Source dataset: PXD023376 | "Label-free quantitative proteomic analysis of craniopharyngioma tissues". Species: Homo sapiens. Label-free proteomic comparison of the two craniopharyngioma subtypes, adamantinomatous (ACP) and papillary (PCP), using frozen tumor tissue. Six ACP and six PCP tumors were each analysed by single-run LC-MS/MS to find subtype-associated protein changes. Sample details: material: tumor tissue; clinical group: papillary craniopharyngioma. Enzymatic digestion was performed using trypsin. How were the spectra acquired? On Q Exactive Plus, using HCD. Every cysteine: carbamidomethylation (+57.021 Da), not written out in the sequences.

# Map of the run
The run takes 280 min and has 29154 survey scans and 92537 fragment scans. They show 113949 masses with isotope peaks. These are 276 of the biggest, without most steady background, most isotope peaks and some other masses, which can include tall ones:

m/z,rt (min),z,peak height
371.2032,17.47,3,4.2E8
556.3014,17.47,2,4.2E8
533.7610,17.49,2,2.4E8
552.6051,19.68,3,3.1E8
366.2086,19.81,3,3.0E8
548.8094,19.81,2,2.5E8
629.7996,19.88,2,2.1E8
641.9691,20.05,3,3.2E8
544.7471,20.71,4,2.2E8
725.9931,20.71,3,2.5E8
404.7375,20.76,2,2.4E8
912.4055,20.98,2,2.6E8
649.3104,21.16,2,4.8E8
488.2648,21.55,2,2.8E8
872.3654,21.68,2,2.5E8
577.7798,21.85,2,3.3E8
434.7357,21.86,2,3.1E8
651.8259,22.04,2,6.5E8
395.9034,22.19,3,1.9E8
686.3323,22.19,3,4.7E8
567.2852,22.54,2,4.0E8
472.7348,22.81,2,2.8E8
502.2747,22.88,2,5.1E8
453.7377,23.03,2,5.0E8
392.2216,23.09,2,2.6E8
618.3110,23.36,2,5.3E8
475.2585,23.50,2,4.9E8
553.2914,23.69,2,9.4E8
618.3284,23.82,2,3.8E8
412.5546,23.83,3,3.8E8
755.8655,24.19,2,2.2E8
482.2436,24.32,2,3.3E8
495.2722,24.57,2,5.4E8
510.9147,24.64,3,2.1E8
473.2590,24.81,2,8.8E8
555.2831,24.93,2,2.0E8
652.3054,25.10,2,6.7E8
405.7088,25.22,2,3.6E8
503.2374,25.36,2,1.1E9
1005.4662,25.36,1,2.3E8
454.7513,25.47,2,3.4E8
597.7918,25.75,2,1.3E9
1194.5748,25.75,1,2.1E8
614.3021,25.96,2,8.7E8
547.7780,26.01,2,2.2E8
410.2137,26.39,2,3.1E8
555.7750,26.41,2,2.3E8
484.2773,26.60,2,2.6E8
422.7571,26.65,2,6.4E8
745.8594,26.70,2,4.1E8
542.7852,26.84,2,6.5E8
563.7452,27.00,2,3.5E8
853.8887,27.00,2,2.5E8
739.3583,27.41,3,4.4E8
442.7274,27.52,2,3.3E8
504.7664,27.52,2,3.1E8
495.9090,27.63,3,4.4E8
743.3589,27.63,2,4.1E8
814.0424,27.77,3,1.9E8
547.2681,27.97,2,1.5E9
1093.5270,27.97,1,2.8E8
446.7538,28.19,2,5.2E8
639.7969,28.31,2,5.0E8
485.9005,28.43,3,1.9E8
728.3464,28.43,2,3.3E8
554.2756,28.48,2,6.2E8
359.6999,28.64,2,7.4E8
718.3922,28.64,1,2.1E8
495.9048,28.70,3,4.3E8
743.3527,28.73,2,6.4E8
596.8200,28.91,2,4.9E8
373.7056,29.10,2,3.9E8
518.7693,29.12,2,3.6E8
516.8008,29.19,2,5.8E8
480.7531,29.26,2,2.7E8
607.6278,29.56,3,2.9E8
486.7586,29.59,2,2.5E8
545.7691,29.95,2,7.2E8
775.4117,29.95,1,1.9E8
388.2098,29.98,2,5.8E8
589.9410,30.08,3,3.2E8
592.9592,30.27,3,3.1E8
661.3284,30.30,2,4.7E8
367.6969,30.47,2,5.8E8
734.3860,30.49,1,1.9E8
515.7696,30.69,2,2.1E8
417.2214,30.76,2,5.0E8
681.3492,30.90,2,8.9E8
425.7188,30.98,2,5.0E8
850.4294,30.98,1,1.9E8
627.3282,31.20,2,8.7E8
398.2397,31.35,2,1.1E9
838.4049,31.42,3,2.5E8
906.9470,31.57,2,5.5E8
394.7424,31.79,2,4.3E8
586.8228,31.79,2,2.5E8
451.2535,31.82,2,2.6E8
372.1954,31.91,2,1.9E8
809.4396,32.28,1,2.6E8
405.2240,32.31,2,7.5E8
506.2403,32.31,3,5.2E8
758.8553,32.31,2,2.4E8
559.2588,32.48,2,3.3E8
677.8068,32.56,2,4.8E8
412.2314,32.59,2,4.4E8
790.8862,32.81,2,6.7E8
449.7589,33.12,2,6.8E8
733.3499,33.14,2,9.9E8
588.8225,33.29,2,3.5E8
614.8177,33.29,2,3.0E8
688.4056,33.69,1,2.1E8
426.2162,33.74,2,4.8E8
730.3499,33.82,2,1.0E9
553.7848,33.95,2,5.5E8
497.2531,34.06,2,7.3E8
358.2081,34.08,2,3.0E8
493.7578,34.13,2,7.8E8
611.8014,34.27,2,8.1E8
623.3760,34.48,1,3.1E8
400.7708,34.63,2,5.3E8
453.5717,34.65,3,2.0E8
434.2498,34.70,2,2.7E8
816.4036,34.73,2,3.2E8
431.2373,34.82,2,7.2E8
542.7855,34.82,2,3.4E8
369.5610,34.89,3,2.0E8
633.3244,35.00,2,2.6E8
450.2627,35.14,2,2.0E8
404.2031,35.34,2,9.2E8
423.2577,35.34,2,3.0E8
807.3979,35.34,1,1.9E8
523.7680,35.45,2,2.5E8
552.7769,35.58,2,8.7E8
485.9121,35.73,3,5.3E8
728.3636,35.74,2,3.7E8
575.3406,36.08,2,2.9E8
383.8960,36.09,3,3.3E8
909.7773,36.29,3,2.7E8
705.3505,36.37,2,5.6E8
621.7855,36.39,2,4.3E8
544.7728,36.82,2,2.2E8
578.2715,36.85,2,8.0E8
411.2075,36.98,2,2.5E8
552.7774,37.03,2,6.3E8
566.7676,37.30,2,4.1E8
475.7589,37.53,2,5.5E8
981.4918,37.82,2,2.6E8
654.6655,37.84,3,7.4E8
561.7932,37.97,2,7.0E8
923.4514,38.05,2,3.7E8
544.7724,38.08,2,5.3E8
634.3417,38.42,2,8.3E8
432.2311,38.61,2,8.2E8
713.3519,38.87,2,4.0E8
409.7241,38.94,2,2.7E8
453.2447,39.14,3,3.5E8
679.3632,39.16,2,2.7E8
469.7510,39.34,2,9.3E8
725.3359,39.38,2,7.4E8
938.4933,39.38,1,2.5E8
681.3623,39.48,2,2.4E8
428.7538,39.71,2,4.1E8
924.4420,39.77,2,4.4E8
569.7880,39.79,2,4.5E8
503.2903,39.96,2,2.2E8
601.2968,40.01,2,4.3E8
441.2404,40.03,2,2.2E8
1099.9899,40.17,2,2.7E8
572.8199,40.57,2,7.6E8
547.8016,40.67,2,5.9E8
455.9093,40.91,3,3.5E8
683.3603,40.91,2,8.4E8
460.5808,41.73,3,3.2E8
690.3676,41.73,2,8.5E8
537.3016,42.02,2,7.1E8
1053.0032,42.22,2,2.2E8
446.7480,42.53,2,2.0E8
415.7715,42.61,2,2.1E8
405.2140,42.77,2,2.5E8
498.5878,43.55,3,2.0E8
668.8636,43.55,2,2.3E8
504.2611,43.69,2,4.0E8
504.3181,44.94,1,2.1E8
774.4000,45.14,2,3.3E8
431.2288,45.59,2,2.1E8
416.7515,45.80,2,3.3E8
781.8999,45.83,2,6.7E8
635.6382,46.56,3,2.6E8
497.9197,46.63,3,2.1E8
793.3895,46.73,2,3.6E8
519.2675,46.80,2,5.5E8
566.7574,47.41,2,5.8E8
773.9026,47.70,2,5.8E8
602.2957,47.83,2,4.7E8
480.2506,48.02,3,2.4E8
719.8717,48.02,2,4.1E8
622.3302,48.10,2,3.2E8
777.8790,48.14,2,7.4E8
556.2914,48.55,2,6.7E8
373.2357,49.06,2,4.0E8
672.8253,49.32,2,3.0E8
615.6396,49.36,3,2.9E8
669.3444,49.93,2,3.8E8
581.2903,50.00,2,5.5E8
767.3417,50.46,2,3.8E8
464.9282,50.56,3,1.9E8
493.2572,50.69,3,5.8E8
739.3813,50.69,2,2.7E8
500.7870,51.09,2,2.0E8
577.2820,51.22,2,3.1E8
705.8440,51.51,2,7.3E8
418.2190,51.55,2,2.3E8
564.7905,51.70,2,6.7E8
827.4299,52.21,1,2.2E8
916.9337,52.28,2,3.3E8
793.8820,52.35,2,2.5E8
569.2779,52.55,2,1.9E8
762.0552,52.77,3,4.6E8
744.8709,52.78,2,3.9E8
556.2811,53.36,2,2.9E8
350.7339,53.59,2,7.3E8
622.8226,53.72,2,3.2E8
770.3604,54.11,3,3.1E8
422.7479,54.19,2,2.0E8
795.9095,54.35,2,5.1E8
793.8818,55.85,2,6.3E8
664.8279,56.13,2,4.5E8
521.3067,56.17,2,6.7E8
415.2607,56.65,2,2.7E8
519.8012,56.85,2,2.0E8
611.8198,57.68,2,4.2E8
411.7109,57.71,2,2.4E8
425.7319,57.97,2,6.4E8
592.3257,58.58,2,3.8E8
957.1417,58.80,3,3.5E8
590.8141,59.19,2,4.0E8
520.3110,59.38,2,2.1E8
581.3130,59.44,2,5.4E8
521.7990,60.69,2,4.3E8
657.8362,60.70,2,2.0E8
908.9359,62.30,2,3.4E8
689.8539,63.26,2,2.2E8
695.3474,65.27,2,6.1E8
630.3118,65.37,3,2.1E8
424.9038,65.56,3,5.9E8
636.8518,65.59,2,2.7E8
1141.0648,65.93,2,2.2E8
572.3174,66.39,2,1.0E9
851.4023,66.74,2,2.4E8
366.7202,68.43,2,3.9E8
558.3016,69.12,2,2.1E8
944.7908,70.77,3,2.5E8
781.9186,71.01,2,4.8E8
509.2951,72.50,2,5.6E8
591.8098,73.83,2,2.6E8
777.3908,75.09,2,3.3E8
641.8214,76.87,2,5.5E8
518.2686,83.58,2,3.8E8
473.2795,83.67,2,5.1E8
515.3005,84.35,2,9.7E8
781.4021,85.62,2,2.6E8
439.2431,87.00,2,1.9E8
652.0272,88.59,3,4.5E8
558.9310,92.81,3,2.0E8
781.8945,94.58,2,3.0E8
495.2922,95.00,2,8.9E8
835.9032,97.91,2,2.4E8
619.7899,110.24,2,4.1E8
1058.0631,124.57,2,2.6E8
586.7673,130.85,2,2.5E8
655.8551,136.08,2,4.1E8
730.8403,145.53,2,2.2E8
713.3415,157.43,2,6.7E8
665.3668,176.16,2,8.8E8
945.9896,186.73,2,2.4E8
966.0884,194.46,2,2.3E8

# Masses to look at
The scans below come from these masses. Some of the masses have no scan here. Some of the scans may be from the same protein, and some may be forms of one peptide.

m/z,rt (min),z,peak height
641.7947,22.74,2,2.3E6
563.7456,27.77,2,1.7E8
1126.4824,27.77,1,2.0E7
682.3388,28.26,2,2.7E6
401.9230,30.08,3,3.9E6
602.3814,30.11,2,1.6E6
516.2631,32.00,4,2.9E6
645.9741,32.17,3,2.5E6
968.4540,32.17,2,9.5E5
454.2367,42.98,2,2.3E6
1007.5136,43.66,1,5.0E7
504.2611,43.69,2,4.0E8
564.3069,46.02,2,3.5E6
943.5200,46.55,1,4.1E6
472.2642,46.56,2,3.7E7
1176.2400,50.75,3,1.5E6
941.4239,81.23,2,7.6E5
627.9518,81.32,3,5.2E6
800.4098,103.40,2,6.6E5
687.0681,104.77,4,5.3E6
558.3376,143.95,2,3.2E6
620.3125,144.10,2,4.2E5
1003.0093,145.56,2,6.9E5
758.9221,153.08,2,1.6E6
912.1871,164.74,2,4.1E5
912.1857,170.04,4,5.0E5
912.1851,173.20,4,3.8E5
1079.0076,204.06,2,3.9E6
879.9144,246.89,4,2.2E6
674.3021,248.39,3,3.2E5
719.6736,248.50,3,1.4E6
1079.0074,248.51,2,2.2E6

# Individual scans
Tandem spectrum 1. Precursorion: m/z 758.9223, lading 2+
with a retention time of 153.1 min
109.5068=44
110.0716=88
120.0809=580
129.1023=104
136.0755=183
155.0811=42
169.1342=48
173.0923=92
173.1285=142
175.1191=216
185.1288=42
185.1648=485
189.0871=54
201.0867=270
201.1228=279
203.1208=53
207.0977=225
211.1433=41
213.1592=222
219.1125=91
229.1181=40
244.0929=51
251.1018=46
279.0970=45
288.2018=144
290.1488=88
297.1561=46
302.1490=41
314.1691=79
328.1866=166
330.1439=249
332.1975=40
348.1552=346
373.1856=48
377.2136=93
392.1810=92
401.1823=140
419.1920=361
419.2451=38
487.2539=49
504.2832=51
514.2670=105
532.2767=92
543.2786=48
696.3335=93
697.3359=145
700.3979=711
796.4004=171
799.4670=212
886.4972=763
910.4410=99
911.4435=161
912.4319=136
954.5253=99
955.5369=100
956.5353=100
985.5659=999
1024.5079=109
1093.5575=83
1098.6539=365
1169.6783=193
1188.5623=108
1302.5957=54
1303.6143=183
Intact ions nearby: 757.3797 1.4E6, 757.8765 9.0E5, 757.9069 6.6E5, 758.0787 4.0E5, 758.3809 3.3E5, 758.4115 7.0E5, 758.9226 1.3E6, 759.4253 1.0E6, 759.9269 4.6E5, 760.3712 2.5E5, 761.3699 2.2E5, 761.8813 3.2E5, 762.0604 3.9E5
Interpreted peaks: 175.12 y1 | 288.20 y2 | 700.40 y6 | 799.47 y7 | 886.50 y8 | 985.57 y9 | 1098.65 y10 | 1169.68 y11 | 201.09 b2 | 348.16 b3 | 419.19 b4 | 532.28 b5 | 487.25 y4-17 | 330.14 b3-18 | 401.18 b4-18 | 514.27 b5-18 | 173.09 a2 | 504.28 a5 | 185.13 int(AI) | 185.16 int(IV-28) | 213.16 int(IV) | 219.11 int(AF) | 290.15 int(AFA) | 332.20 int(FAI) | 120.08 imm. F
Rank 1: EAFAIVSVPVSEIR
Conf.: 99%
Other contenders: n/a
Protein: Inositol 1,4,5-trisphosphate-gated calcium channel ITPR3 (ITPR3, Q14573)

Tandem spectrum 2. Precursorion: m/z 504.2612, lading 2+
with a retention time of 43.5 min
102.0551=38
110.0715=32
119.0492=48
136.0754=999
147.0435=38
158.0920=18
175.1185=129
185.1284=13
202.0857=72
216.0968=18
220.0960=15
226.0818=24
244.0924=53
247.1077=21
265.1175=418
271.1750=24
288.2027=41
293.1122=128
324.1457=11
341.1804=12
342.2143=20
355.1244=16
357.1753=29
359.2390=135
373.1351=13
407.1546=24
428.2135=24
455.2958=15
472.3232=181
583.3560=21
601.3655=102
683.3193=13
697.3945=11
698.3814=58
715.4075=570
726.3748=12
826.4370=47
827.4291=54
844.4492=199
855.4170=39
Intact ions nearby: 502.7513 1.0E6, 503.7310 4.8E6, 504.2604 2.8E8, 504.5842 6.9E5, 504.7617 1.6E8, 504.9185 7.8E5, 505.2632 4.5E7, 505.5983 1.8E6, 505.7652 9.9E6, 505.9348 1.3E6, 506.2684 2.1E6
Interpreted peaks: 175.12 y1 | 288.20 y2 | 359.24 y3 | 472.32 y4 | 601.37 y5 | 715.41 y6 | 844.45 y7 | 293.11 b2 | 407.15 b3 | 158.09 y1-17 | 271.18 y2-17 | 342.21 y3-17 | 455.30 y4-17 | 583.36 y5-18 | 697.39 y6-18 | 698.38 y6-17 | 826.44 y7-18 | 827.43 y7-17 | 265.12 a2 | 185.13 int(LA) | 216.10 int(EN-28) | 226.08 int(EN-18) | 244.09 int(EN) | 355.12 int(ENE-18) | 357.18 int(NEL) | 373.14 int(ENE) | 428.21 int(NELA) | 102.06 imm. E | 136.08 imm. Y
Rank 1: YENELALR
Conf.: 99%
Other contenders: n/a
Protein: Keratin, type I cytoskeletal 13 (KRT13, P13646) (or a close relative)

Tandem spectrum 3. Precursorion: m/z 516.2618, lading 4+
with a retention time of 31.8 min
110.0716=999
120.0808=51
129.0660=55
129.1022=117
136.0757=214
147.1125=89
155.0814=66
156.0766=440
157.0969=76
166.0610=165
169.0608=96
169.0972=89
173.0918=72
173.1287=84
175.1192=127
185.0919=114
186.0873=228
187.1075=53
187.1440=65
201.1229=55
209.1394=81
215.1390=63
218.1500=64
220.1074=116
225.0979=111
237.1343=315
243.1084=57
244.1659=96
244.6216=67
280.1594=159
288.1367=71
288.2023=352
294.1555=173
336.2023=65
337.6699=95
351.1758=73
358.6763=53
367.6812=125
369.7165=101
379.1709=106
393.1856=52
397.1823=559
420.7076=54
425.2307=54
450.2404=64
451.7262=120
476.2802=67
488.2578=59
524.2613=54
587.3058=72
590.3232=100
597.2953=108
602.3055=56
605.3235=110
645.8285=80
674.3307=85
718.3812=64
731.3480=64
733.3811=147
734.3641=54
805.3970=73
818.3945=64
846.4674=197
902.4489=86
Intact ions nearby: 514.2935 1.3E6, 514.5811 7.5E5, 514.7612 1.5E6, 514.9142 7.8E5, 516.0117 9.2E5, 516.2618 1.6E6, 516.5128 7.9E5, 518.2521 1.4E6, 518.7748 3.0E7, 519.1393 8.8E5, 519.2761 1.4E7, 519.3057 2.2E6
Interpreted peaks: 175.12 y1 | 420.71 y8-18^2 | 120.08 imm. F
Rank 1: QSVFSAPSLSAGASAAEPLDR at M+1
Conf.: 30%
Other contenders: n/a
Protein: Inositol 1,4,5-trisphosphate-gated calcium channel ITPR3 (ITPR3, Q14573), if the peptide is right

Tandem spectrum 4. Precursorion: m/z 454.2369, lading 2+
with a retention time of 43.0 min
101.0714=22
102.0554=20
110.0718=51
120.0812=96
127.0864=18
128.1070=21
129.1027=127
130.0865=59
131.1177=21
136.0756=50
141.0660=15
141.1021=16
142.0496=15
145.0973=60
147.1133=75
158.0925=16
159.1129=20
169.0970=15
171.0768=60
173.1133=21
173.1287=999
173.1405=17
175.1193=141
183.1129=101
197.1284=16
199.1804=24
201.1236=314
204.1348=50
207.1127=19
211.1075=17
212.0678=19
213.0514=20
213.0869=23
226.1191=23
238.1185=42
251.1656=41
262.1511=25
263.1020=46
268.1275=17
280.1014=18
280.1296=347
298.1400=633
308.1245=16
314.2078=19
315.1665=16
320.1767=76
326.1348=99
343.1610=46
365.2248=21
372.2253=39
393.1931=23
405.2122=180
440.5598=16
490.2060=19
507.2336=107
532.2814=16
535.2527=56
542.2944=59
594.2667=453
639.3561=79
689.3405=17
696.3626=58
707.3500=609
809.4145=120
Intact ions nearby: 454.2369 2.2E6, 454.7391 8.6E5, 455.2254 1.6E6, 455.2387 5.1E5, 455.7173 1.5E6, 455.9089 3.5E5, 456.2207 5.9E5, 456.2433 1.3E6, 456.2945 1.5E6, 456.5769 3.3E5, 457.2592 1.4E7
Interpreted peaks: 175.12 y1 | 262.15 y2 | 393.19 y3 | 507.23 y4 | 594.27 y5 | 707.35 y6 | 201.12 b2 | 314.21 b3 | 158.09 y1-17 | 490.21 y4-17 | 689.34 y6-18 | 183.11 b2-18 | 173.13 a2 | 315.17 int(LSN)
Rank 1: SLLSNMSR
Conf.: 99%
Other contenders: n/a
Protein: Plakophilin-1 (PKP1, Q13835)

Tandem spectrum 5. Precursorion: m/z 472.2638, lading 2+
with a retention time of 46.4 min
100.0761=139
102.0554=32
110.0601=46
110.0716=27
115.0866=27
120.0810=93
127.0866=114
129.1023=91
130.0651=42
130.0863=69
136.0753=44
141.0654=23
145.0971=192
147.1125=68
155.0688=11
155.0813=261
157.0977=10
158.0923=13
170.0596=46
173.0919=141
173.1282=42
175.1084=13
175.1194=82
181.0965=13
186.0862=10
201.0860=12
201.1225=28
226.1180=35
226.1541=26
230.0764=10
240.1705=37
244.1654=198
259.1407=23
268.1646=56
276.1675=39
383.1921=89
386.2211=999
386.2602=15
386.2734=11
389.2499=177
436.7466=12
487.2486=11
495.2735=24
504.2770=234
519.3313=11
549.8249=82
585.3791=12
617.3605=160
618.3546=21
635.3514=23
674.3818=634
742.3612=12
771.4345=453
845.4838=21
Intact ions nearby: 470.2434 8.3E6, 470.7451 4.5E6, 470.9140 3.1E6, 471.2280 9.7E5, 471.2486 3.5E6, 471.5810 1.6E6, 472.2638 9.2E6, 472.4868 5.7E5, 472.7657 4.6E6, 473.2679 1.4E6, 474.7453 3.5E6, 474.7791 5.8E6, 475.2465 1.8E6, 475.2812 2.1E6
Interpreted peaks: 175.12 y1 | 276.17 y2 | 389.25 y3 | 504.28 y4 | 617.36 y5 | 674.38 y6 | 771.43 y7 | 386.22 y7^2 | 436.75 y8^2 | 173.09 b2 | 158.09 y1-17 | 259.14 y2-17 | 487.25 y4-17 | 155.08 b2-18 | 145.10 a2 | 268.16 int(PGI) | 383.19 int(PGID)
Rank 1: ATPGIDLTR
Conf.: 99%
Other contenders: n/a
Protein: Keratin, type I cytoskeletal 13 (KRT13, P13646) (or a close relative)

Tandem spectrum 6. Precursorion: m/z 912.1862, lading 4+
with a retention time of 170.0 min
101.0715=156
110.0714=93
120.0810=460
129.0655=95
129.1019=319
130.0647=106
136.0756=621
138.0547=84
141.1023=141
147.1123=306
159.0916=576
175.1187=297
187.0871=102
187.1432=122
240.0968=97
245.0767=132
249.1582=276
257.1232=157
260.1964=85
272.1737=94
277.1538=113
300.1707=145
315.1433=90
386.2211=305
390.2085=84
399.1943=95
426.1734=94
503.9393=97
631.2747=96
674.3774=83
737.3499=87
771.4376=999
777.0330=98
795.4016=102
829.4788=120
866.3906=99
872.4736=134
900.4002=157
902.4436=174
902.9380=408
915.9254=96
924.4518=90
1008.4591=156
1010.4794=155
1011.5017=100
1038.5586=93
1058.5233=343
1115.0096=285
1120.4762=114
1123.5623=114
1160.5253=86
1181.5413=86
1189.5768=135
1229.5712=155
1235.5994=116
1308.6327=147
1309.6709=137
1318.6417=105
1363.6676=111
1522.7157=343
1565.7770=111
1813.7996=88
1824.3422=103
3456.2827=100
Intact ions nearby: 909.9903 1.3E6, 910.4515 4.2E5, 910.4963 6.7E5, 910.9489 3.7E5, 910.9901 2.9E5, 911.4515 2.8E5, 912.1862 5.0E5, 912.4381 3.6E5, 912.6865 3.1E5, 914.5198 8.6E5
Interpreted peaks: 175.12 y1 | 674.38 y6 | 771.44 y7 | 386.22 y7^2 | 872.47 y8 | 1189.58 y11 | 1318.64 y12 | 866.39 b14^2 | 915.93 b15^2 | 1008.46 b17^2 | 1115.01 b19^2 | 1813.80 b15-17 | 101.07 imm. Q | 110.07 imm. H | 120.08 imm. F
Rank 1: KNHEEEMKEFSN[Deamidated]QVVGQVNVEMDATPGIDLTR
Conf.: 40%
Other contenders: KN[Deamidated]HEEEMKEFSNQVVGQVNVEMDATPGIDLTR (prob. 35%); KNHEEEMKEFSNQ[Deamidated]VVGQVNVEMDATPGIDLTR (prob. 5%)
Protein: Keratin, type I cytoskeletal 13 (KRT13, P13646) (or a close relative)

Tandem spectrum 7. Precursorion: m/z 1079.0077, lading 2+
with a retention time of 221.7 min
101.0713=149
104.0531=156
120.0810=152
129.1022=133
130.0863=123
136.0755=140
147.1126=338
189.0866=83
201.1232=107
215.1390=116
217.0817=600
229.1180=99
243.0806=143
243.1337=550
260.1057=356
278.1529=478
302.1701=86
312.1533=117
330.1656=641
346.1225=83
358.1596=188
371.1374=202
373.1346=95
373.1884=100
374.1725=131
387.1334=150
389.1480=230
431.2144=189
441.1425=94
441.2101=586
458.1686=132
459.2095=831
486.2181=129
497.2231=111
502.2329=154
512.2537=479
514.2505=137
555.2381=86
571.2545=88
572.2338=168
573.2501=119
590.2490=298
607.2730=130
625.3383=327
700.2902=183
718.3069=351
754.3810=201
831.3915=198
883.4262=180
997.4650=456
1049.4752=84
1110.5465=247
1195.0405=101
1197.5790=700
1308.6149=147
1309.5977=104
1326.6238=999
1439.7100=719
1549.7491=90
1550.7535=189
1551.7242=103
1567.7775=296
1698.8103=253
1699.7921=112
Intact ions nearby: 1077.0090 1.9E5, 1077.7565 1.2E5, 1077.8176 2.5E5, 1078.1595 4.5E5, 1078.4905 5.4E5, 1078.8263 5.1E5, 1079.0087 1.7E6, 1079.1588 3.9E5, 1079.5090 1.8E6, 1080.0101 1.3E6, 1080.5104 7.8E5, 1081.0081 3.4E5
Interpreted peaks: 147.11 y1 | 278.15 y2 | 512.25 y4 | 625.34 y5 | 754.38 y6 | 883.43 y7 | 997.47 y8 | 1110.55 y9 | 1197.58 y10 | 1326.62 y11 | 1439.71 y12 | 1567.78 y13 | 1698.81 y14 | 217.08 b2 | 330.17 b3 | 459.21 b4 | 590.25 b5 | 718.31 b6 | 831.39 b7 | 129.10 y1-18 | 130.09 y1-17 | 1308.61 y11-18 | 1309.60 y11-17 | 1549.75 y13-18 | 1550.75 y13-17 | 312.15 b3-18 | 572.23 b5-18 | 700.29 b6-18 | 189.09 a2 | 302.17 a3 | 431.21 a4 | 201.12 int(SL) | 215.14 int(LE-28) | 229.12 int(DL) | 243.13 int(LE) | 260.11 int(MQ) | 358.16 int(DLE) | 371.14 int(EMQ-18) | 373.13 int(NEE) | 373.19 int(MQI) | 374.17 int(LEM) | 389.15 int(EMQ) | 486.22 int(LNEE) | 502.23 int(LEMQ) | 101.07 imm. Q | 104.05 imm. M | 136.08 imm. Y
Rank 1: TDLEMQIESLNEELAYMK
Conf.: 99%
Other contenders: n/a
Protein: Keratin, type I cytoskeletal 13 (KRT13, P13646) (or a close relative)

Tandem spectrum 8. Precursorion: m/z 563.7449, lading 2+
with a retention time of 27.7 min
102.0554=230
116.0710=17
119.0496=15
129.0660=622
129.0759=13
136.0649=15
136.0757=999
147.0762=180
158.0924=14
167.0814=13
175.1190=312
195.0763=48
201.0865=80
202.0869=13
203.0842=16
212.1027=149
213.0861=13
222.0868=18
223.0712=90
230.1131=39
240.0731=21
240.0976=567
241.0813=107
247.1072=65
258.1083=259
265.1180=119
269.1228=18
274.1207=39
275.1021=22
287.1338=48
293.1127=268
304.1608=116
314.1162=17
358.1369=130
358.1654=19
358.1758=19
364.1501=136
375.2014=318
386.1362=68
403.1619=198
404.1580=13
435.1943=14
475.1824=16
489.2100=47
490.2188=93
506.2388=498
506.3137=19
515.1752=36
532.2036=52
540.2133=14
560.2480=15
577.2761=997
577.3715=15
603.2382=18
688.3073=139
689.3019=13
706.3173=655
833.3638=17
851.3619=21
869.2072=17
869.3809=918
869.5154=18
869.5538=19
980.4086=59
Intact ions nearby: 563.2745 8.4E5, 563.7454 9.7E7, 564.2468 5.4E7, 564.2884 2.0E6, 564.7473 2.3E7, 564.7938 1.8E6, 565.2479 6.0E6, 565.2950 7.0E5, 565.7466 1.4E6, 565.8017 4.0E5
Interpreted peaks: 175.12 y1 | 304.16 y2 | 375.20 y3 | 506.24 y4 | 577.28 y5 | 706.32 y6 | 869.38 y7 | 435.19 y7^2 | 258.11 b2 | 158.09 y1-17 | 287.13 y2-17 | 358.18 y3-17 | 489.21 y4-17 | 560.25 y5-17 | 688.31 y6-18 | 980.41 y8-17 | 490.22 y8-18^2 | 240.10 b2-18 | 241.08 b2-17 | 403.16 b3-18 | 532.20 b4-18 | 603.24 b5-18 | 102.06 a1 | 230.11 a2 | 201.09 int(EA) | 203.08 int(AM) | 265.12 int(YE-28) | 274.12 int(AMA) | 275.10 int(YE-18) | 293.11 int(YE) | 364.15 int(YEA) | 136.08 imm. Y
Rank 1: EQYEAMAER
Conf.: 99%
Other contenders: n/a
Protein: Keratin, type I cytoskeletal 13 (KRT13, P13646) (or a close relative)

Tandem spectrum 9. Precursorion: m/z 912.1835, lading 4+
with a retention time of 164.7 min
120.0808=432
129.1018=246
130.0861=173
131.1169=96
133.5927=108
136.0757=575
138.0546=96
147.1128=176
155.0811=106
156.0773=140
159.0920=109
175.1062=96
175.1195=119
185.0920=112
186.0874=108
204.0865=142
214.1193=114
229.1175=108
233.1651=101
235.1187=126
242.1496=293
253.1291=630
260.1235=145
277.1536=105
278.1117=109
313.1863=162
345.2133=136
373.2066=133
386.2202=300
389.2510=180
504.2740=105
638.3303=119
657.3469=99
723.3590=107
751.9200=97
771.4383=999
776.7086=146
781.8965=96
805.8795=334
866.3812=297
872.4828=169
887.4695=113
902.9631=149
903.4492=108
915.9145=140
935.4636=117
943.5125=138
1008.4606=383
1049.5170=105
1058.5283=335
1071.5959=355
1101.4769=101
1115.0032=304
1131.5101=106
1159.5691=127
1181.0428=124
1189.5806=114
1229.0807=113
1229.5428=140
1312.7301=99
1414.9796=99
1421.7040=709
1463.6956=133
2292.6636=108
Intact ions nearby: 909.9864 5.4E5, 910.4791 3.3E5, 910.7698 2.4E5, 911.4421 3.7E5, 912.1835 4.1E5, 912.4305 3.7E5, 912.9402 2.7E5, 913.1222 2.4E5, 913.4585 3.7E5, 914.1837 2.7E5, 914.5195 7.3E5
Interpreted peaks: 175.12 y1 | 389.25 y3 | 504.27 y4 | 771.44 y7 | 386.22 y7^2 | 872.48 y8 | 943.51 y9 | 1058.53 y10 | 1189.58 y11 | 866.38 b14^2 | 915.91 b15^2 | 1008.46 b17^2 | 1115.00 b19^2 | 776.71 b20^3 | 1229.08 b21^2 | 657.35 y6-17 | 313.19 int(VNV) | 120.08 imm. F
Rank 1: KNHEEEMKEFSN[Deamidated]QVVGQVNVEMDATPGIDLTR
Conf.: 40%
Other contenders: KN[Deamidated]HEEEMKEFSNQVVGQVNVEMDATPGIDLTR (prob. 40%); KNHEEEMKEFSNQ[Deamidated]VVGQVNVEMDATPGIDLTR (prob. 5%)
Protein: Keratin, type I cytoskeletal 13 (KRT13, P13646) (or a close relative)

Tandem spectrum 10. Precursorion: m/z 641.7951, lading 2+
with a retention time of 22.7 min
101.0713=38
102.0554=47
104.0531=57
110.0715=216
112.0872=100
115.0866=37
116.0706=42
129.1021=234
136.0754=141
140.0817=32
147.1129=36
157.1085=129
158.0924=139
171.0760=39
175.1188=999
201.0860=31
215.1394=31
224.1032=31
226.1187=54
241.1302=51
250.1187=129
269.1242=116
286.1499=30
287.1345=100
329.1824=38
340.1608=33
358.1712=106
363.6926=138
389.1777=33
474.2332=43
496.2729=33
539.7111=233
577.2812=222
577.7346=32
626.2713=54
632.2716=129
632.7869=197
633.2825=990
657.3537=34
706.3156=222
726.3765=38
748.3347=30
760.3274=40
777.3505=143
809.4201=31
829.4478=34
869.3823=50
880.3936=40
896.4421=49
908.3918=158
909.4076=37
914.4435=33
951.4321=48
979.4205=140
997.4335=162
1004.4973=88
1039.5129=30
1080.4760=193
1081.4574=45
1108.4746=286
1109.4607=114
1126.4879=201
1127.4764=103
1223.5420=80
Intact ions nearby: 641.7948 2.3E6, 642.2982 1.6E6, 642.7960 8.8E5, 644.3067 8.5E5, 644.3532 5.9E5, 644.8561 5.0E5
Interpreted peaks: 175.12 y1 | 869.38 y7 | 997.43 y8 | 1126.49 y9 | 286.15 b2 | 577.28 b4 | 706.32 b5 | 777.35 b6 | 389.18 b6^2 | 908.39 b7 | 979.42 b8 | 1108.47 b9 | 157.11 y1-18 | 158.09 y1-17 | 287.13 y2-17 | 358.17 y3-17 | 1109.46 y9-17 | 269.12 b2-17 | 760.33 b6-17 | 880.39 a7 | 951.43 a8 | 1080.48 a9 | 632.79 precursor-18^2 | 633.28 precursor-17^2 | 201.09 int(EA) | 101.07 imm. Q | 102.06 imm. E | 104.05 imm. M | 112.09 imm. R-17 | 136.08 imm. Y
Rank 1: REQYEAMAER
Conf.: 99%
Other contenders: n/a
Protein: Keratin, type I cytoskeletal 13 (KRT13, P13646) (or a close relative)

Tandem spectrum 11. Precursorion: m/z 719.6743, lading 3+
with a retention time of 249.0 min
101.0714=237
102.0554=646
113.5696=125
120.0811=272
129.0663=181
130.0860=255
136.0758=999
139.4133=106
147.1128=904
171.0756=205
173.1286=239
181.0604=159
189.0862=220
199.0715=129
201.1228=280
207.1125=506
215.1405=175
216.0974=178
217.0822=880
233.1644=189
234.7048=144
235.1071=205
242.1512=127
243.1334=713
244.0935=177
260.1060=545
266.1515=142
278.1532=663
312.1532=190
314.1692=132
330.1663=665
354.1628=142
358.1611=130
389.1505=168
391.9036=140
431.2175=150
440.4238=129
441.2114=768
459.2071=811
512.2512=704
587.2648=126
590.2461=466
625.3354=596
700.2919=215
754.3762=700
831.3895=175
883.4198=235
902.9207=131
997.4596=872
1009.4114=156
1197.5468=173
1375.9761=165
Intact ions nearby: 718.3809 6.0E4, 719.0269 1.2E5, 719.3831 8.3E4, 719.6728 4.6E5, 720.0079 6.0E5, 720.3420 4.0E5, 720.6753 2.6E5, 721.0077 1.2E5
The same neutral mass as scan 7, in a different charge state, but 27 min later. The peaks in common include scan 7's b7, y1, y2, y4, y5, y6, y7 and y8.
Interpreted peaks: 147.11 y1 | 278.15 y2 | 441.21 y3 | 512.25 y4 | 625.34 y5 | 754.38 y6 | 883.42 y7 | 997.46 y8 | 217.08 b2 | 330.17 b3 | 459.21 b4 | 590.25 b5 | 831.39 b7 | 130.09 y1-17 | 199.07 b2-18 | 312.15 b3-18 | 700.29 b6-18 | 189.09 a2 | 173.13 int(SL-28) | 201.12 int(SL) | 207.11 int(AY-28) | 215.14 int(LE-28) | 216.10 int(NE-28) | 235.11 int(AY) | 242.15 int(QI) | 243.13 int(LE) | 244.09 int(NE) | 260.11 int(MQ) | 314.17 int(ELA) | 358.16 int(DLE) | 389.15 int(EMQ) | 101.07 imm. Q | 102.06 imm. E | 136.08 imm. Y
Rank 1: TDLEMQIESLNEELAYMK
Conf.: 99%
Other contenders: n/a
Protein: Keratin, type I cytoskeletal 13 (KRT13, P13646) (or a close relative)

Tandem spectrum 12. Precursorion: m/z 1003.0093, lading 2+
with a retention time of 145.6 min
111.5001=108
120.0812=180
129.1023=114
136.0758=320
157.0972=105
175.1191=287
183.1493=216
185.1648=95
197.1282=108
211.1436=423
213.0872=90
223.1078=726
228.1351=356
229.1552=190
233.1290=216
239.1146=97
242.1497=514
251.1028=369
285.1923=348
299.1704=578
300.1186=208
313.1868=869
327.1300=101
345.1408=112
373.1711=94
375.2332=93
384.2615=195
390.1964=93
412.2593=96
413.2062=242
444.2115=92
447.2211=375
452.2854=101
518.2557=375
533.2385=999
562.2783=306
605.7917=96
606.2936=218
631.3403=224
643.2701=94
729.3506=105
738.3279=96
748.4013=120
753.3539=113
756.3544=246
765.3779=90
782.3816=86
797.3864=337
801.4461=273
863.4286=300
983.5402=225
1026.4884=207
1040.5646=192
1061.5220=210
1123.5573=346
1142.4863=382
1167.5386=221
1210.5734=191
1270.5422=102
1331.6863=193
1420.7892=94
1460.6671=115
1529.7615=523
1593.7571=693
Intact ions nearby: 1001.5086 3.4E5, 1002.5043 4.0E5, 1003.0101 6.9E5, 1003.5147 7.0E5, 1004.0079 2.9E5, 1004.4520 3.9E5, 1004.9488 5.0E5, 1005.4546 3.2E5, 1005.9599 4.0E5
Interpreted peaks: 533.24 y4 | 1142.49 y9 | 1270.54 y10 | 1593.76 y13 | 797.39 y13^2 | 242.15 b3 | 313.19 b4 | 412.26 b5 | 129.10 y1-18 | 1529.76 y13-64 | 285.19 a4 | 384.26 a5 | 228.14 int(GAV) | 299.17 int(IQG) | 452.29 int(PLIQ) | 136.08 imm. Y
Rank 1: AIGAVPLIQGEYM[Oxidation]IPCEK
Conf.: 90%
Other contenders: n/a
Protein: Cathepsin D (CTSD, P07339)

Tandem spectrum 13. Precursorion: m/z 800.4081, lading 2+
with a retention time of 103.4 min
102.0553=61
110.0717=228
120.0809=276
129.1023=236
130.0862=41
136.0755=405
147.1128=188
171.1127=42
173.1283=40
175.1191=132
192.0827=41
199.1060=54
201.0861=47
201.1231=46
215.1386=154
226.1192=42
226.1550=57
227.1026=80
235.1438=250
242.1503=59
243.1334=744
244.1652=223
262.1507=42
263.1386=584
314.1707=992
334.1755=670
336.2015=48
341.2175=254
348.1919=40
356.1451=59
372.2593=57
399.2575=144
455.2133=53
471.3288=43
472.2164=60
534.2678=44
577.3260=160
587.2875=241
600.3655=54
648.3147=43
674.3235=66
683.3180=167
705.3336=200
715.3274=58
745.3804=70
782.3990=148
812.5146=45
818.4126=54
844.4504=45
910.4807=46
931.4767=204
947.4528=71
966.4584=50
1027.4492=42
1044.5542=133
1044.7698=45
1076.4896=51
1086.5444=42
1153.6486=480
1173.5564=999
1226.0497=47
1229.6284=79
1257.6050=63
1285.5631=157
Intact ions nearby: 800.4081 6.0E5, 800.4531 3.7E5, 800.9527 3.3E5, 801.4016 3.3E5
Interpreted peaks: 147.11 y1 | 534.27 y5 | 648.31 y6 | 705.33 y7 | 818.41 y8 | 947.45 y9 | 1076.49 y10 | 1173.56 y11 | 587.29 y11^2 | 243.13 b2 | 314.17 b3 | 782.40 b7 | 129.10 y1-18 | 130.09 y1-17 | 215.14 a2 | 356.15 int(PEE) | 102.06 imm. E
Rank 1: LEALPEELGNCGGLK
Conf.: 99%
Other contenders: n/a
Protein: Volume-regulated anion channel subunit LRRC8E (LRRC8E, Q6NSJ5)

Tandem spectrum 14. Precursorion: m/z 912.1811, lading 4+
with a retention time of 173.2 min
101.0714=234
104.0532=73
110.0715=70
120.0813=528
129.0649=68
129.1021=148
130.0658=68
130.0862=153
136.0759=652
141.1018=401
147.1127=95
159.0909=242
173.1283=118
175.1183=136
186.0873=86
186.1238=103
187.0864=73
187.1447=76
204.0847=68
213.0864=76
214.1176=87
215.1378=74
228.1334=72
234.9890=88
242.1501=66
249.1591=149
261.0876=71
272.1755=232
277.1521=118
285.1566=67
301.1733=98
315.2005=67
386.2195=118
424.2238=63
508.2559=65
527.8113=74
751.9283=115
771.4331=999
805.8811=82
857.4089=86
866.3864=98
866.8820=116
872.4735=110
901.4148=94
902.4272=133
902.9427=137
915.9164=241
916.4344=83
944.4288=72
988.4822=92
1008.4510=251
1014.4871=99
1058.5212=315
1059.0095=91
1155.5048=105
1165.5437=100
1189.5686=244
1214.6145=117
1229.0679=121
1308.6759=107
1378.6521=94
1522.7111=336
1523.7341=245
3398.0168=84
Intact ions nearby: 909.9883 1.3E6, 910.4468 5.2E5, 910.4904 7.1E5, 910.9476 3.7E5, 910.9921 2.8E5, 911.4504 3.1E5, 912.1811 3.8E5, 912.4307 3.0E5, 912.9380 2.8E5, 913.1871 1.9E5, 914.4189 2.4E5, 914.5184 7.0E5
Against scan 5, the neutral mass is about 2702.18 Da heavier. Recurring here: that scan's y1, y7 and y7^2.
Interpreted peaks: 175.12 y1 | 771.43 y7 | 386.22 y7^2 | 872.47 y8 | 1155.50 b9 | 866.39 b14^2 | 915.92 b15^2 | 944.43 b16^2 | 1008.45 b17^2 | 1229.07 b21^2 | 186.12 y3-18^2 | 285.16 int(VGQ) | 101.07 imm. Q | 104.05 imm. M | 110.07 imm. H | 120.08 imm. F | 866.88 b14^2 isotope
Rank 1: KNHEEEMKEFSN[Deamidated]QVVGQVNVEMDATPGIDLTR
Conf.: 70%
Other contenders: KNHEEEMKEFSNQ[Deamidated]VVGQVNVEMDATPGIDLTR (prob. 10%)
Protein: Keratin, type I cytoskeletal 13 (KRT13, P13646) (or a close relative), if the peptide is right

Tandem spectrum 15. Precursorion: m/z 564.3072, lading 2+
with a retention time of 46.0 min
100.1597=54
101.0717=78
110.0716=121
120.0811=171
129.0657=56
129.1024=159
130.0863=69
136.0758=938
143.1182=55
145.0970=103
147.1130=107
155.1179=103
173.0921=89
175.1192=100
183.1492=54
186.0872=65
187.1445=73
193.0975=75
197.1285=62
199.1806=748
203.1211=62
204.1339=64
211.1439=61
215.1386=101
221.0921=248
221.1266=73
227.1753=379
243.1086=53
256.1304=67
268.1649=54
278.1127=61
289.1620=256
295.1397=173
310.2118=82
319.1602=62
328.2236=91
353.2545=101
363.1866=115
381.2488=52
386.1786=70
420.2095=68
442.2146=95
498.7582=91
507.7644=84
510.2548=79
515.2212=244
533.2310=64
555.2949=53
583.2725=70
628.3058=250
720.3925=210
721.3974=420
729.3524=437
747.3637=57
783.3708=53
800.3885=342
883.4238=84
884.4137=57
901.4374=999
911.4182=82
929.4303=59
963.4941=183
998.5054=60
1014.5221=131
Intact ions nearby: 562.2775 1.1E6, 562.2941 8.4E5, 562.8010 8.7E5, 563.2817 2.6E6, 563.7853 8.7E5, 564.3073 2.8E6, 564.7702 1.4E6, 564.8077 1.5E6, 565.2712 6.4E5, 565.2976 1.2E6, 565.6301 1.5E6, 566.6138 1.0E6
Interpreted peaks: 175.12 y1 | 289.16 y2 | 386.18 y3 | 515.22 y4 | 628.31 y5 | 729.35 y6 | 800.39 y7 | 901.44 y8 | 1014.52 y9 | 507.76 y9^2 | 227.18 b2 | 328.22 b3 | 783.37 y7-17 | 883.42 y8-18 | 884.41 y8-17 | 442.21 y8-18^2 | 498.76 y9-18^2 | 310.21 b3-18 | 381.25 b4-18 | 199.18 a2 | 145.10 int(TA-28) | 173.09 int(TA) | 187.14 int(LT-28) | 197.13 int(LT-18) | 215.14 int(LT)
Rank 1: ILTATIEN[Ammonia-loss]NR
Conf.: 70%
Other contenders: ILTATIENN[Ammonia-loss]R (prob. 5%)
Protein: Keratin, type I cytoskeletal 13 (KRT13, P13646) (or a close relative), if the peptide is right

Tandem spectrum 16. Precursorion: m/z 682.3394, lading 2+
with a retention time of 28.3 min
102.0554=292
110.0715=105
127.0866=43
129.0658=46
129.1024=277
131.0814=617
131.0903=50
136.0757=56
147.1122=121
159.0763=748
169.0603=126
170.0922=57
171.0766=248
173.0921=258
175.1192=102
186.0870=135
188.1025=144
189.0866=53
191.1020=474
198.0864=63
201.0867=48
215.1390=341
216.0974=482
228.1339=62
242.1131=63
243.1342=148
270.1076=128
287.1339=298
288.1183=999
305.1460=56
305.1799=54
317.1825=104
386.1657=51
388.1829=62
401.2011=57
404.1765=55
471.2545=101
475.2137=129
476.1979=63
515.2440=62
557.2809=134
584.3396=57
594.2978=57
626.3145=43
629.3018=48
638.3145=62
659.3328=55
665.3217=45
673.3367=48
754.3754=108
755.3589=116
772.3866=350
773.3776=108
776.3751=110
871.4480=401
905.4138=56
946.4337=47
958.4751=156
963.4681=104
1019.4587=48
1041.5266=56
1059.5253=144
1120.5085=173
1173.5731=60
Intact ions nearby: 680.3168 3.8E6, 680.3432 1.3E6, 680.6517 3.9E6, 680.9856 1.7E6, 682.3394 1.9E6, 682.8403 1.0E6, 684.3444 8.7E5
Interpreted peaks: 191.10 y2 | 305.15 y3 | 963.47 y9 | 159.08 b2 | 288.12 b3 | 401.20 b4 | 515.24 b5 | 772.39 b7 | 871.45 b8 | 958.48 b9 | 1059.53 b10 | 1173.57 b11 | 173.09 y2-18 | 287.13 y3-18 | 388.18 y4-18 | 475.21 y5-18 | 476.20 y5-17 | 946.43 y9-17 | 594.30 y11-18^2 | 270.11 b3-18 | 626.31 b6-17 | 754.38 b7-18 | 755.36 b7-17 | 1041.53 b10-18 | 629.30 b12-17^2 | 131.08 a2 | 673.34 precursor-18^2 | 171.08 int(ST-18) | 188.10 int(TN-28) | 189.09 int(ST) | 198.09 int(TN-18) | 201.09 int(AE) | 215.14 int(EL-28) | 216.10 int(TN) | 228.13 int(LN) | 243.13 int(EL) | 404.18 int(STNT) | 471.25 int(NKEV) | 102.06 imm. E
Rank 1: SAELNKEVSTNTA
Conf.: 99%
Other contenders: n/a
Protein: Keratin, type I cytoskeletal 13 (KRT13, P13646) (or a close relative)

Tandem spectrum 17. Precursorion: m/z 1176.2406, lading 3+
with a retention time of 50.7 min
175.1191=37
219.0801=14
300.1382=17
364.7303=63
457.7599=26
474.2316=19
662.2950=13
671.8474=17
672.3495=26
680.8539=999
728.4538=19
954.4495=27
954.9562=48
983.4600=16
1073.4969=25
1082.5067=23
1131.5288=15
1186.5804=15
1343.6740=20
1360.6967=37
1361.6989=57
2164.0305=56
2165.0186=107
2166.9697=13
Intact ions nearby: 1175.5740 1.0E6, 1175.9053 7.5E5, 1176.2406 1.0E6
Interpreted peaks: 1360.70 y12 | 680.85 y12^2 | 2164.03 b20 | 1343.67 y12-17 | 671.85 y12-18^2 | 672.35 y12-17^2 | 1073.50 b10-18 | 1186.58 b11-18 | 219.08 int(SM) | 1361.70 y12 isotope | 2165.02 b20 isotope
Rank 1: QSMTLSSEVQIPDFDVDLGTILRVNDESTEGK at M+3
Conf.: 35%
Other contenders: QSMTLSSEVQIPDFDVDLGTILRVN[Deamidated]DESTEGK at M+2 (prob. 25%)
Protein: Apolipoprotein B-100 (APOB, P04114), if the peptide is right

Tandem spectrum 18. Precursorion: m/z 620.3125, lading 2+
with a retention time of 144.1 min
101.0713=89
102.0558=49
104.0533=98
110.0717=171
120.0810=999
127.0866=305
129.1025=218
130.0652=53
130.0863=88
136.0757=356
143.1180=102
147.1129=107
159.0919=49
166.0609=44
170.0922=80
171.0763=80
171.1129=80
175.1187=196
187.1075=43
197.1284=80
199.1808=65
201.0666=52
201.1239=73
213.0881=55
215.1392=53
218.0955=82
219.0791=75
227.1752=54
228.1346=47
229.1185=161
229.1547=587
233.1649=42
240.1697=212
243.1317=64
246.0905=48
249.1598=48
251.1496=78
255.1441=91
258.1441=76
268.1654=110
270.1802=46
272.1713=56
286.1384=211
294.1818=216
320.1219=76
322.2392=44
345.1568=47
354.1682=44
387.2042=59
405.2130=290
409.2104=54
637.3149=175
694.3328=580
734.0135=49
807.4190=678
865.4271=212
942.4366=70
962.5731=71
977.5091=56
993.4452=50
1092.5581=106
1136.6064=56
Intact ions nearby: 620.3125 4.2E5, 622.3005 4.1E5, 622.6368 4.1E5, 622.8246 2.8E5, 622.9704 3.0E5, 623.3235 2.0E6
Interpreted peaks: 175.12 y1 | 272.17 y2 | 637.31 y5 | 694.33 y6 | 807.42 y7 | 977.51 y9 | 1092.56 y10 | 320.12 b3 | 255.14 y2-17 | 143.12 int(GI-28) | 171.11 int(GI) | 199.18 int(IL-28) | 227.18 int(IL) | 286.14 int(DGI) | 104.05 imm. M | 120.08 imm. F | 136.08 imm. Y
Rank 1: FDGILGMAYPR
Conf.: 99%
Other contenders: n/a
Protein: Cathepsin D (CTSD, P07339)

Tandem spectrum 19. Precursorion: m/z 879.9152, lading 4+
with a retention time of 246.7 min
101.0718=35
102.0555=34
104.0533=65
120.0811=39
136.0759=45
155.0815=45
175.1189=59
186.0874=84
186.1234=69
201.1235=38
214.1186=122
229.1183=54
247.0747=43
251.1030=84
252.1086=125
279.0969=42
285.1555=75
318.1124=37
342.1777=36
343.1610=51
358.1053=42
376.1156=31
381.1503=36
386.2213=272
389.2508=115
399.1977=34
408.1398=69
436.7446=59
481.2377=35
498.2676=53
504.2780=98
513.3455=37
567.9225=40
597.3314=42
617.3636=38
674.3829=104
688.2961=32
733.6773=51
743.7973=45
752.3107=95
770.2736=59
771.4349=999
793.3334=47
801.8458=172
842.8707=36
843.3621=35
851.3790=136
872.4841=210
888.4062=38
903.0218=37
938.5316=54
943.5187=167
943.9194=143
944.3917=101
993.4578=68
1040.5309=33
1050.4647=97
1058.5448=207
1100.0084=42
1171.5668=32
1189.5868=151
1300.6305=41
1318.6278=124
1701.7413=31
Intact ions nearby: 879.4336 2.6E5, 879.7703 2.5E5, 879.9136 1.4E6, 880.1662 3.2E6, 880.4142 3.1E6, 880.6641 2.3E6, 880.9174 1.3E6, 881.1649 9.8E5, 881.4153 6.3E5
Relative to scan 5, this peptide measures about 2573.12 Da heavier. The peaks in common include that scan's y1, y3, y4, y5, y6, y7, y7^2 and y8^2.
Interpreted peaks: 175.12 y1 | 389.25 y3 | 504.28 y4 | 617.36 y5 | 674.38 y6 | 771.43 y7 | 386.22 y7^2 | 872.48 y8 | 436.74 y8^2 | 943.52 y9 | 1058.54 y10 | 1189.59 y11 | 1318.63 y12 | 252.11 b2 | 381.15 b3 | 770.27 b6 | 752.31 b12^2 | 801.85 b13^2 | 1701.74 b14 | 851.38 b14^2 | 567.92 b14^3 | 943.92 b16^2 | 993.46 b17^2 | 1100.01 b19^2 | 733.68 b19^3 | 186.12 y3-18^2 | 1040.53 y10-18 | 1171.57 y11-18 | 1300.63 y12-18 | 743.80 b12-17^2 | 793.33 b13-17^2 | 842.87 b14-17^2 | 155.08 int(PG) | 186.09 int(GQ) | 201.12 int(VE-28) | 214.12 int(VN) | 229.12 int(VE) | 247.07 int(MD) | 285.16 int(VGQ) | 318.11 int(MDA) | 342.18 int(NQV) | 343.16 int(NVE) | 358.11 int(EMD-18) | 376.12 int(EMD) | 399.20 int(GQVN) | 101.07 imm. Q | 102.06 imm. E | 104.05 imm. M | 120.08 imm. F
Rank 1: NHEEEMKEFSNQVVGQVNVEMDATPGIDLTR
Conf.: 99%
Other contenders: n/a
Protein: Keratin, type I cytoskeletal 13 (KRT13, P13646) (or a close relative)

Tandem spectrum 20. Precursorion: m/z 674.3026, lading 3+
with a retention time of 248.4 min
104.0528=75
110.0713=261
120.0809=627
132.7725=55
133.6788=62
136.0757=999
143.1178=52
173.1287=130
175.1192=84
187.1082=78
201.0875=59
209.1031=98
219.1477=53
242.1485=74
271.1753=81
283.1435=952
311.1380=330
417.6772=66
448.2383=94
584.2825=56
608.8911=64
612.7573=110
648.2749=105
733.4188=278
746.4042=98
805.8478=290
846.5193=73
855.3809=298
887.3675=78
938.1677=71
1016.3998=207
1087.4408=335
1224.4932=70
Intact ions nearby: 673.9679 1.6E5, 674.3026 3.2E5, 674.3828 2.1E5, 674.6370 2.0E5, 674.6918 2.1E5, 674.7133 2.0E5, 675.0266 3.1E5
Interpreted peaks: -
Rank 1: none found

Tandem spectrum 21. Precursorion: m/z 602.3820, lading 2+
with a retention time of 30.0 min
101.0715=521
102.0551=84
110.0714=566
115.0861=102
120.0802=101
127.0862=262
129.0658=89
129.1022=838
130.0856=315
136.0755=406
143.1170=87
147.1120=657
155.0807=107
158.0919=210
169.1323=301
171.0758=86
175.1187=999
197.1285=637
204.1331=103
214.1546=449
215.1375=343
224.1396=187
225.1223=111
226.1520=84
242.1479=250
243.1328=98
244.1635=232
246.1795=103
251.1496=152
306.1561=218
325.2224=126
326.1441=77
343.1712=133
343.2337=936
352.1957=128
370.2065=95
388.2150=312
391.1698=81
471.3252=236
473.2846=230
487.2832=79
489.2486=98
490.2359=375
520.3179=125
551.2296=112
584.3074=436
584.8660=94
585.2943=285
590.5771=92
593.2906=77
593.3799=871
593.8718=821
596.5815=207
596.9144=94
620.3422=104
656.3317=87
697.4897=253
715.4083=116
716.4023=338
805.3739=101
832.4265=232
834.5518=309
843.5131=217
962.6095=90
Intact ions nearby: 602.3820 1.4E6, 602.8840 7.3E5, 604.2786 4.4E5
Interpreted peaks: 147.11 y1 | 246.18 y2 | 343.23 y3 | 471.33 y4 | 697.49 y6 | 834.55 y7 | 962.61 y8 | 242.15 b2 | 370.21 b3 | 620.34 b5 | 129.10 y1-18 | 130.09 y1-17 | 325.22 y3-18 | 224.14 b2-18 | 225.12 b2-17 | 352.20 b3-18 | 489.25 b4-18 | 490.24 b4-17 | 716.40 b6-17 | 843.51 b7-18 | 520.32 b9-18^2 | 101.07 a1 | 214.15 a2 | 593.87 precursor-17^2 | 169.13 int(PV-28) | 197.13 int(PV) | 226.15 int(KP) | 251.15 int(HL) | 110.07 imm. H
Rank 1: QLQHLLKPVK
Conf.: 99%
Other contenders: n/a
Protein: Inositol 1,4,5-trisphosphate-gated calcium channel ITPR3 (ITPR3, Q14573)

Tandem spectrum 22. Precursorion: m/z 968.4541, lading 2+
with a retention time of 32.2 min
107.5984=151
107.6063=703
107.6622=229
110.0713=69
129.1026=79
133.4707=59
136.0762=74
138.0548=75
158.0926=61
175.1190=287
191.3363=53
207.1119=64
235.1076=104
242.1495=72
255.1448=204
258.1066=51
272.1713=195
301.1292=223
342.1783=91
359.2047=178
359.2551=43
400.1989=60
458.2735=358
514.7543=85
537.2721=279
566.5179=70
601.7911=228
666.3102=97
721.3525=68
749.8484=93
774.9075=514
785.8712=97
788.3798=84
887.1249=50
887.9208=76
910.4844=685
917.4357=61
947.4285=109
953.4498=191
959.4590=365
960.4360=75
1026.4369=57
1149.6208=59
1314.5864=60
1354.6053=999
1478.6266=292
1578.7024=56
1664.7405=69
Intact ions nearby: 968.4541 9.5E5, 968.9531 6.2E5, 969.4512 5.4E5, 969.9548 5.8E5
Interpreted peaks: 175.12 y1 | 272.17 y2 | 359.20 y3 | 458.27 y4 | 788.38 y7 | 917.44 y8 | 537.27 y9^2 | 601.79 y10^2 | 666.31 y11^2 | 235.11 b2 | 1478.63 b12 | 1664.74 b14 | 158.09 y1-17 | 255.14 y2-17 | 342.18 y3-17 | 1314.59 y11-17 | 785.87 y13-18^2 | 207.11 a2 | 959.46 precursor-18^2 | 136.08 imm. Y
Rank 1: AYLQEEERENSEVSPR
Conf.: 99%
Other contenders: n/a
Protein: Inositol 1,4,5-trisphosphate-gated calcium channel ITPR3 (ITPR3, Q14573)

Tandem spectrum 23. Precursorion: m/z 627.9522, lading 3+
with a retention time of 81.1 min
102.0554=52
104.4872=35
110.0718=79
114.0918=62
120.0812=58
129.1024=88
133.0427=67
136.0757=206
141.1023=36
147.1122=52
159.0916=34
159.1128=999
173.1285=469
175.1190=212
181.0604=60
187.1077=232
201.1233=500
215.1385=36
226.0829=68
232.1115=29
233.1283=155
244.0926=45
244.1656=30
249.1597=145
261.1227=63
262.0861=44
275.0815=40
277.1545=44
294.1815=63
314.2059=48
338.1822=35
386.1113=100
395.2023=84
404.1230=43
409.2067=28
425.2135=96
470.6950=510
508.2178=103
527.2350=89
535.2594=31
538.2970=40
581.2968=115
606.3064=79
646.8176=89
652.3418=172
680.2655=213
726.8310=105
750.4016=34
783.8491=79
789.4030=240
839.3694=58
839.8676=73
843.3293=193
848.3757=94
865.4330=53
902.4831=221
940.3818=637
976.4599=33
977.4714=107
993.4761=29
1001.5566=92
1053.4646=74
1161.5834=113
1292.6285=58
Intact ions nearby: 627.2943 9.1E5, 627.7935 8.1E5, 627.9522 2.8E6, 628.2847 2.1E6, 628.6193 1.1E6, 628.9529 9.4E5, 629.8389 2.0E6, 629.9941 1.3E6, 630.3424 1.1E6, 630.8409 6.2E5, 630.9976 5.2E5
Interpreted peaks: 175.12 y1 | 338.18 y2 | 425.21 y3 | 538.30 y4 | 652.34 y5 | 789.40 y6 | 395.20 y6^2 | 902.48 y7 | 1001.56 y8 | 1161.58 y9 | 581.30 y9^2 | 1292.63 y10 | 646.82 y10^2 | 726.83 y11^2 | 783.85 y12^2 | 848.38 y13^2 | 187.11 b2 | 839.37 y13-18^2 | 839.87 y13-17^2 | 159.11 a2 | 173.13 int(LS-28) | 201.12 int(LS) | 226.08 int(EN-18) | 244.09 int(EN) | 275.08 int(NC) | 386.11 int(ENC-18) | 404.12 int(ENC) | 102.06 imm. E | 110.07 imm. H | 133.04 imm. C(cam) | 136.08 imm. Y
Rank 1: SVENCMCVLHNLSYR
Conf.: 99%
Other contenders: n/a
Protein: Plakophilin-1 (PKP1, Q13835)

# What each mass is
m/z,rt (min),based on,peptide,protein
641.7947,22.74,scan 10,REQYEAMAER,KRT13 (or a close relative)
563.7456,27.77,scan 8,EQYEAMAER,KRT13 (or a close relative)
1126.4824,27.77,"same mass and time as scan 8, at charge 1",EQYEAMAER,KRT13 (or a close relative)
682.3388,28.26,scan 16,SAELNKEVSTNTA,KRT13 (or a close relative)
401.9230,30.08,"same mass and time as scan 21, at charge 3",QLQHLLKPVK,ITPR3
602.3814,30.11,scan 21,QLQHLLKPVK,ITPR3
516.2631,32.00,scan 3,QSVFSAPSLSAGASAAEPLDR at M+1 (only a guess),"ITPR3, if the peptide is right"
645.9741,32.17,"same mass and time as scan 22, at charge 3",AYLQEEERENSEVSPR,ITPR3
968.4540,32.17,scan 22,AYLQEEERENSEVSPR,ITPR3
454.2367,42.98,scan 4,SLLSNMSR,PKP1
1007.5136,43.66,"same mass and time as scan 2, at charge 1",YENELALR,KRT13 (or a close relative)
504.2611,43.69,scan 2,YENELALR,KRT13 (or a close relative)
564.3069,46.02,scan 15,ILTATIEN[Ammonia-loss]NR (uncertain),"KRT13 (or a close relative), if the peptide is right"
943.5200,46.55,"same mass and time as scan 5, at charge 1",ATPGIDLTR,KRT13 (or a close relative)
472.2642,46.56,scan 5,ATPGIDLTR,KRT13 (or a close relative)
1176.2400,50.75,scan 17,QSMTLSSEVQIPDFDVDLGTILRVNDESTEGK at M+3 (only a guess),"APOB, if the peptide is right"
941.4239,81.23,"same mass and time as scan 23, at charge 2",SVENCMCVLHNLSYR,PKP1
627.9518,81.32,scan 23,SVENCMCVLHNLSYR,PKP1
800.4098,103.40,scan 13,LEALPEELGNCGGLK,LRRC8E
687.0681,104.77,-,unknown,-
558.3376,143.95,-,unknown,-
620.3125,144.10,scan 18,FDGILGMAYPR,CTSD
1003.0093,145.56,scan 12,AIGAVPLIQGEYM[Oxidation]IPCEK,CTSD
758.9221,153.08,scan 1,EAFAIVSVPVSEIR,ITPR3
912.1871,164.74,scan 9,KNHEEEMKEFSN[Deamidated]QVVGQVNVEMDATPGIDLTR (site uncertain),KRT13 (or a close relative)
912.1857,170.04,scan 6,KNHEEEMKEFSN[Deamidated]QVVGQVNVEMDATPGIDLTR (site uncertain),KRT13 (or a close relative)
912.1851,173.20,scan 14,KNHEEEMKEFSN[Deamidated]QVVGQVNVEMDATPGIDLTR (uncertain),"KRT13 (or a close relative), if the peptide is right"
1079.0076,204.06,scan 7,TDLEMQIESLNEELAYMK,KRT13 (or a close relative)
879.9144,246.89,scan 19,NHEEEMKEFSNQVVGQVNVEMDATPGIDLTR,KRT13 (or a close relative)
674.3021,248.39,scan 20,unknown,-
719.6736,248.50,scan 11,TDLEMQIESLNEELAYMK,KRT13 (or a close relative)
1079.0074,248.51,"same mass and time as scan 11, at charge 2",TDLEMQIESLNEELAYMK,KRT13 (or a close relative)

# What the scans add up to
- Scans 1, 21 and 22: 3 peptides of Inositol 1,4,5-trisphosphate-gated calcium channel ITPR3 (ITPR3, Q14573). These scans cover residues 427-440, 2032-2047 and 2066-2075 of its 2671 residues. Scan 3 may belong here too.
- Scans 2, 5, 6, 7, 8, 9, 10, 11, 16 and 19: 8 peptides of Keratin, type I cytoskeletal 13 (KRT13, P13646). These scans cover residues 194-201, 223-272, 278-287 and 300-312 of its 458 residues. 2 of the peptides could also come from a close relative. Scans 14 and 15 may belong here too.
- Scans 4 and 23: 2 peptides of Plakophilin-1 (PKP1, Q13835). These scans cover residues 471-485 and 617-624 of its 747 residues.
- Scans 12 and 18: 2 peptides of Cathepsin D (CTSD, P07339). These scans cover residues 195-205 and 314-331 of its 412 residues.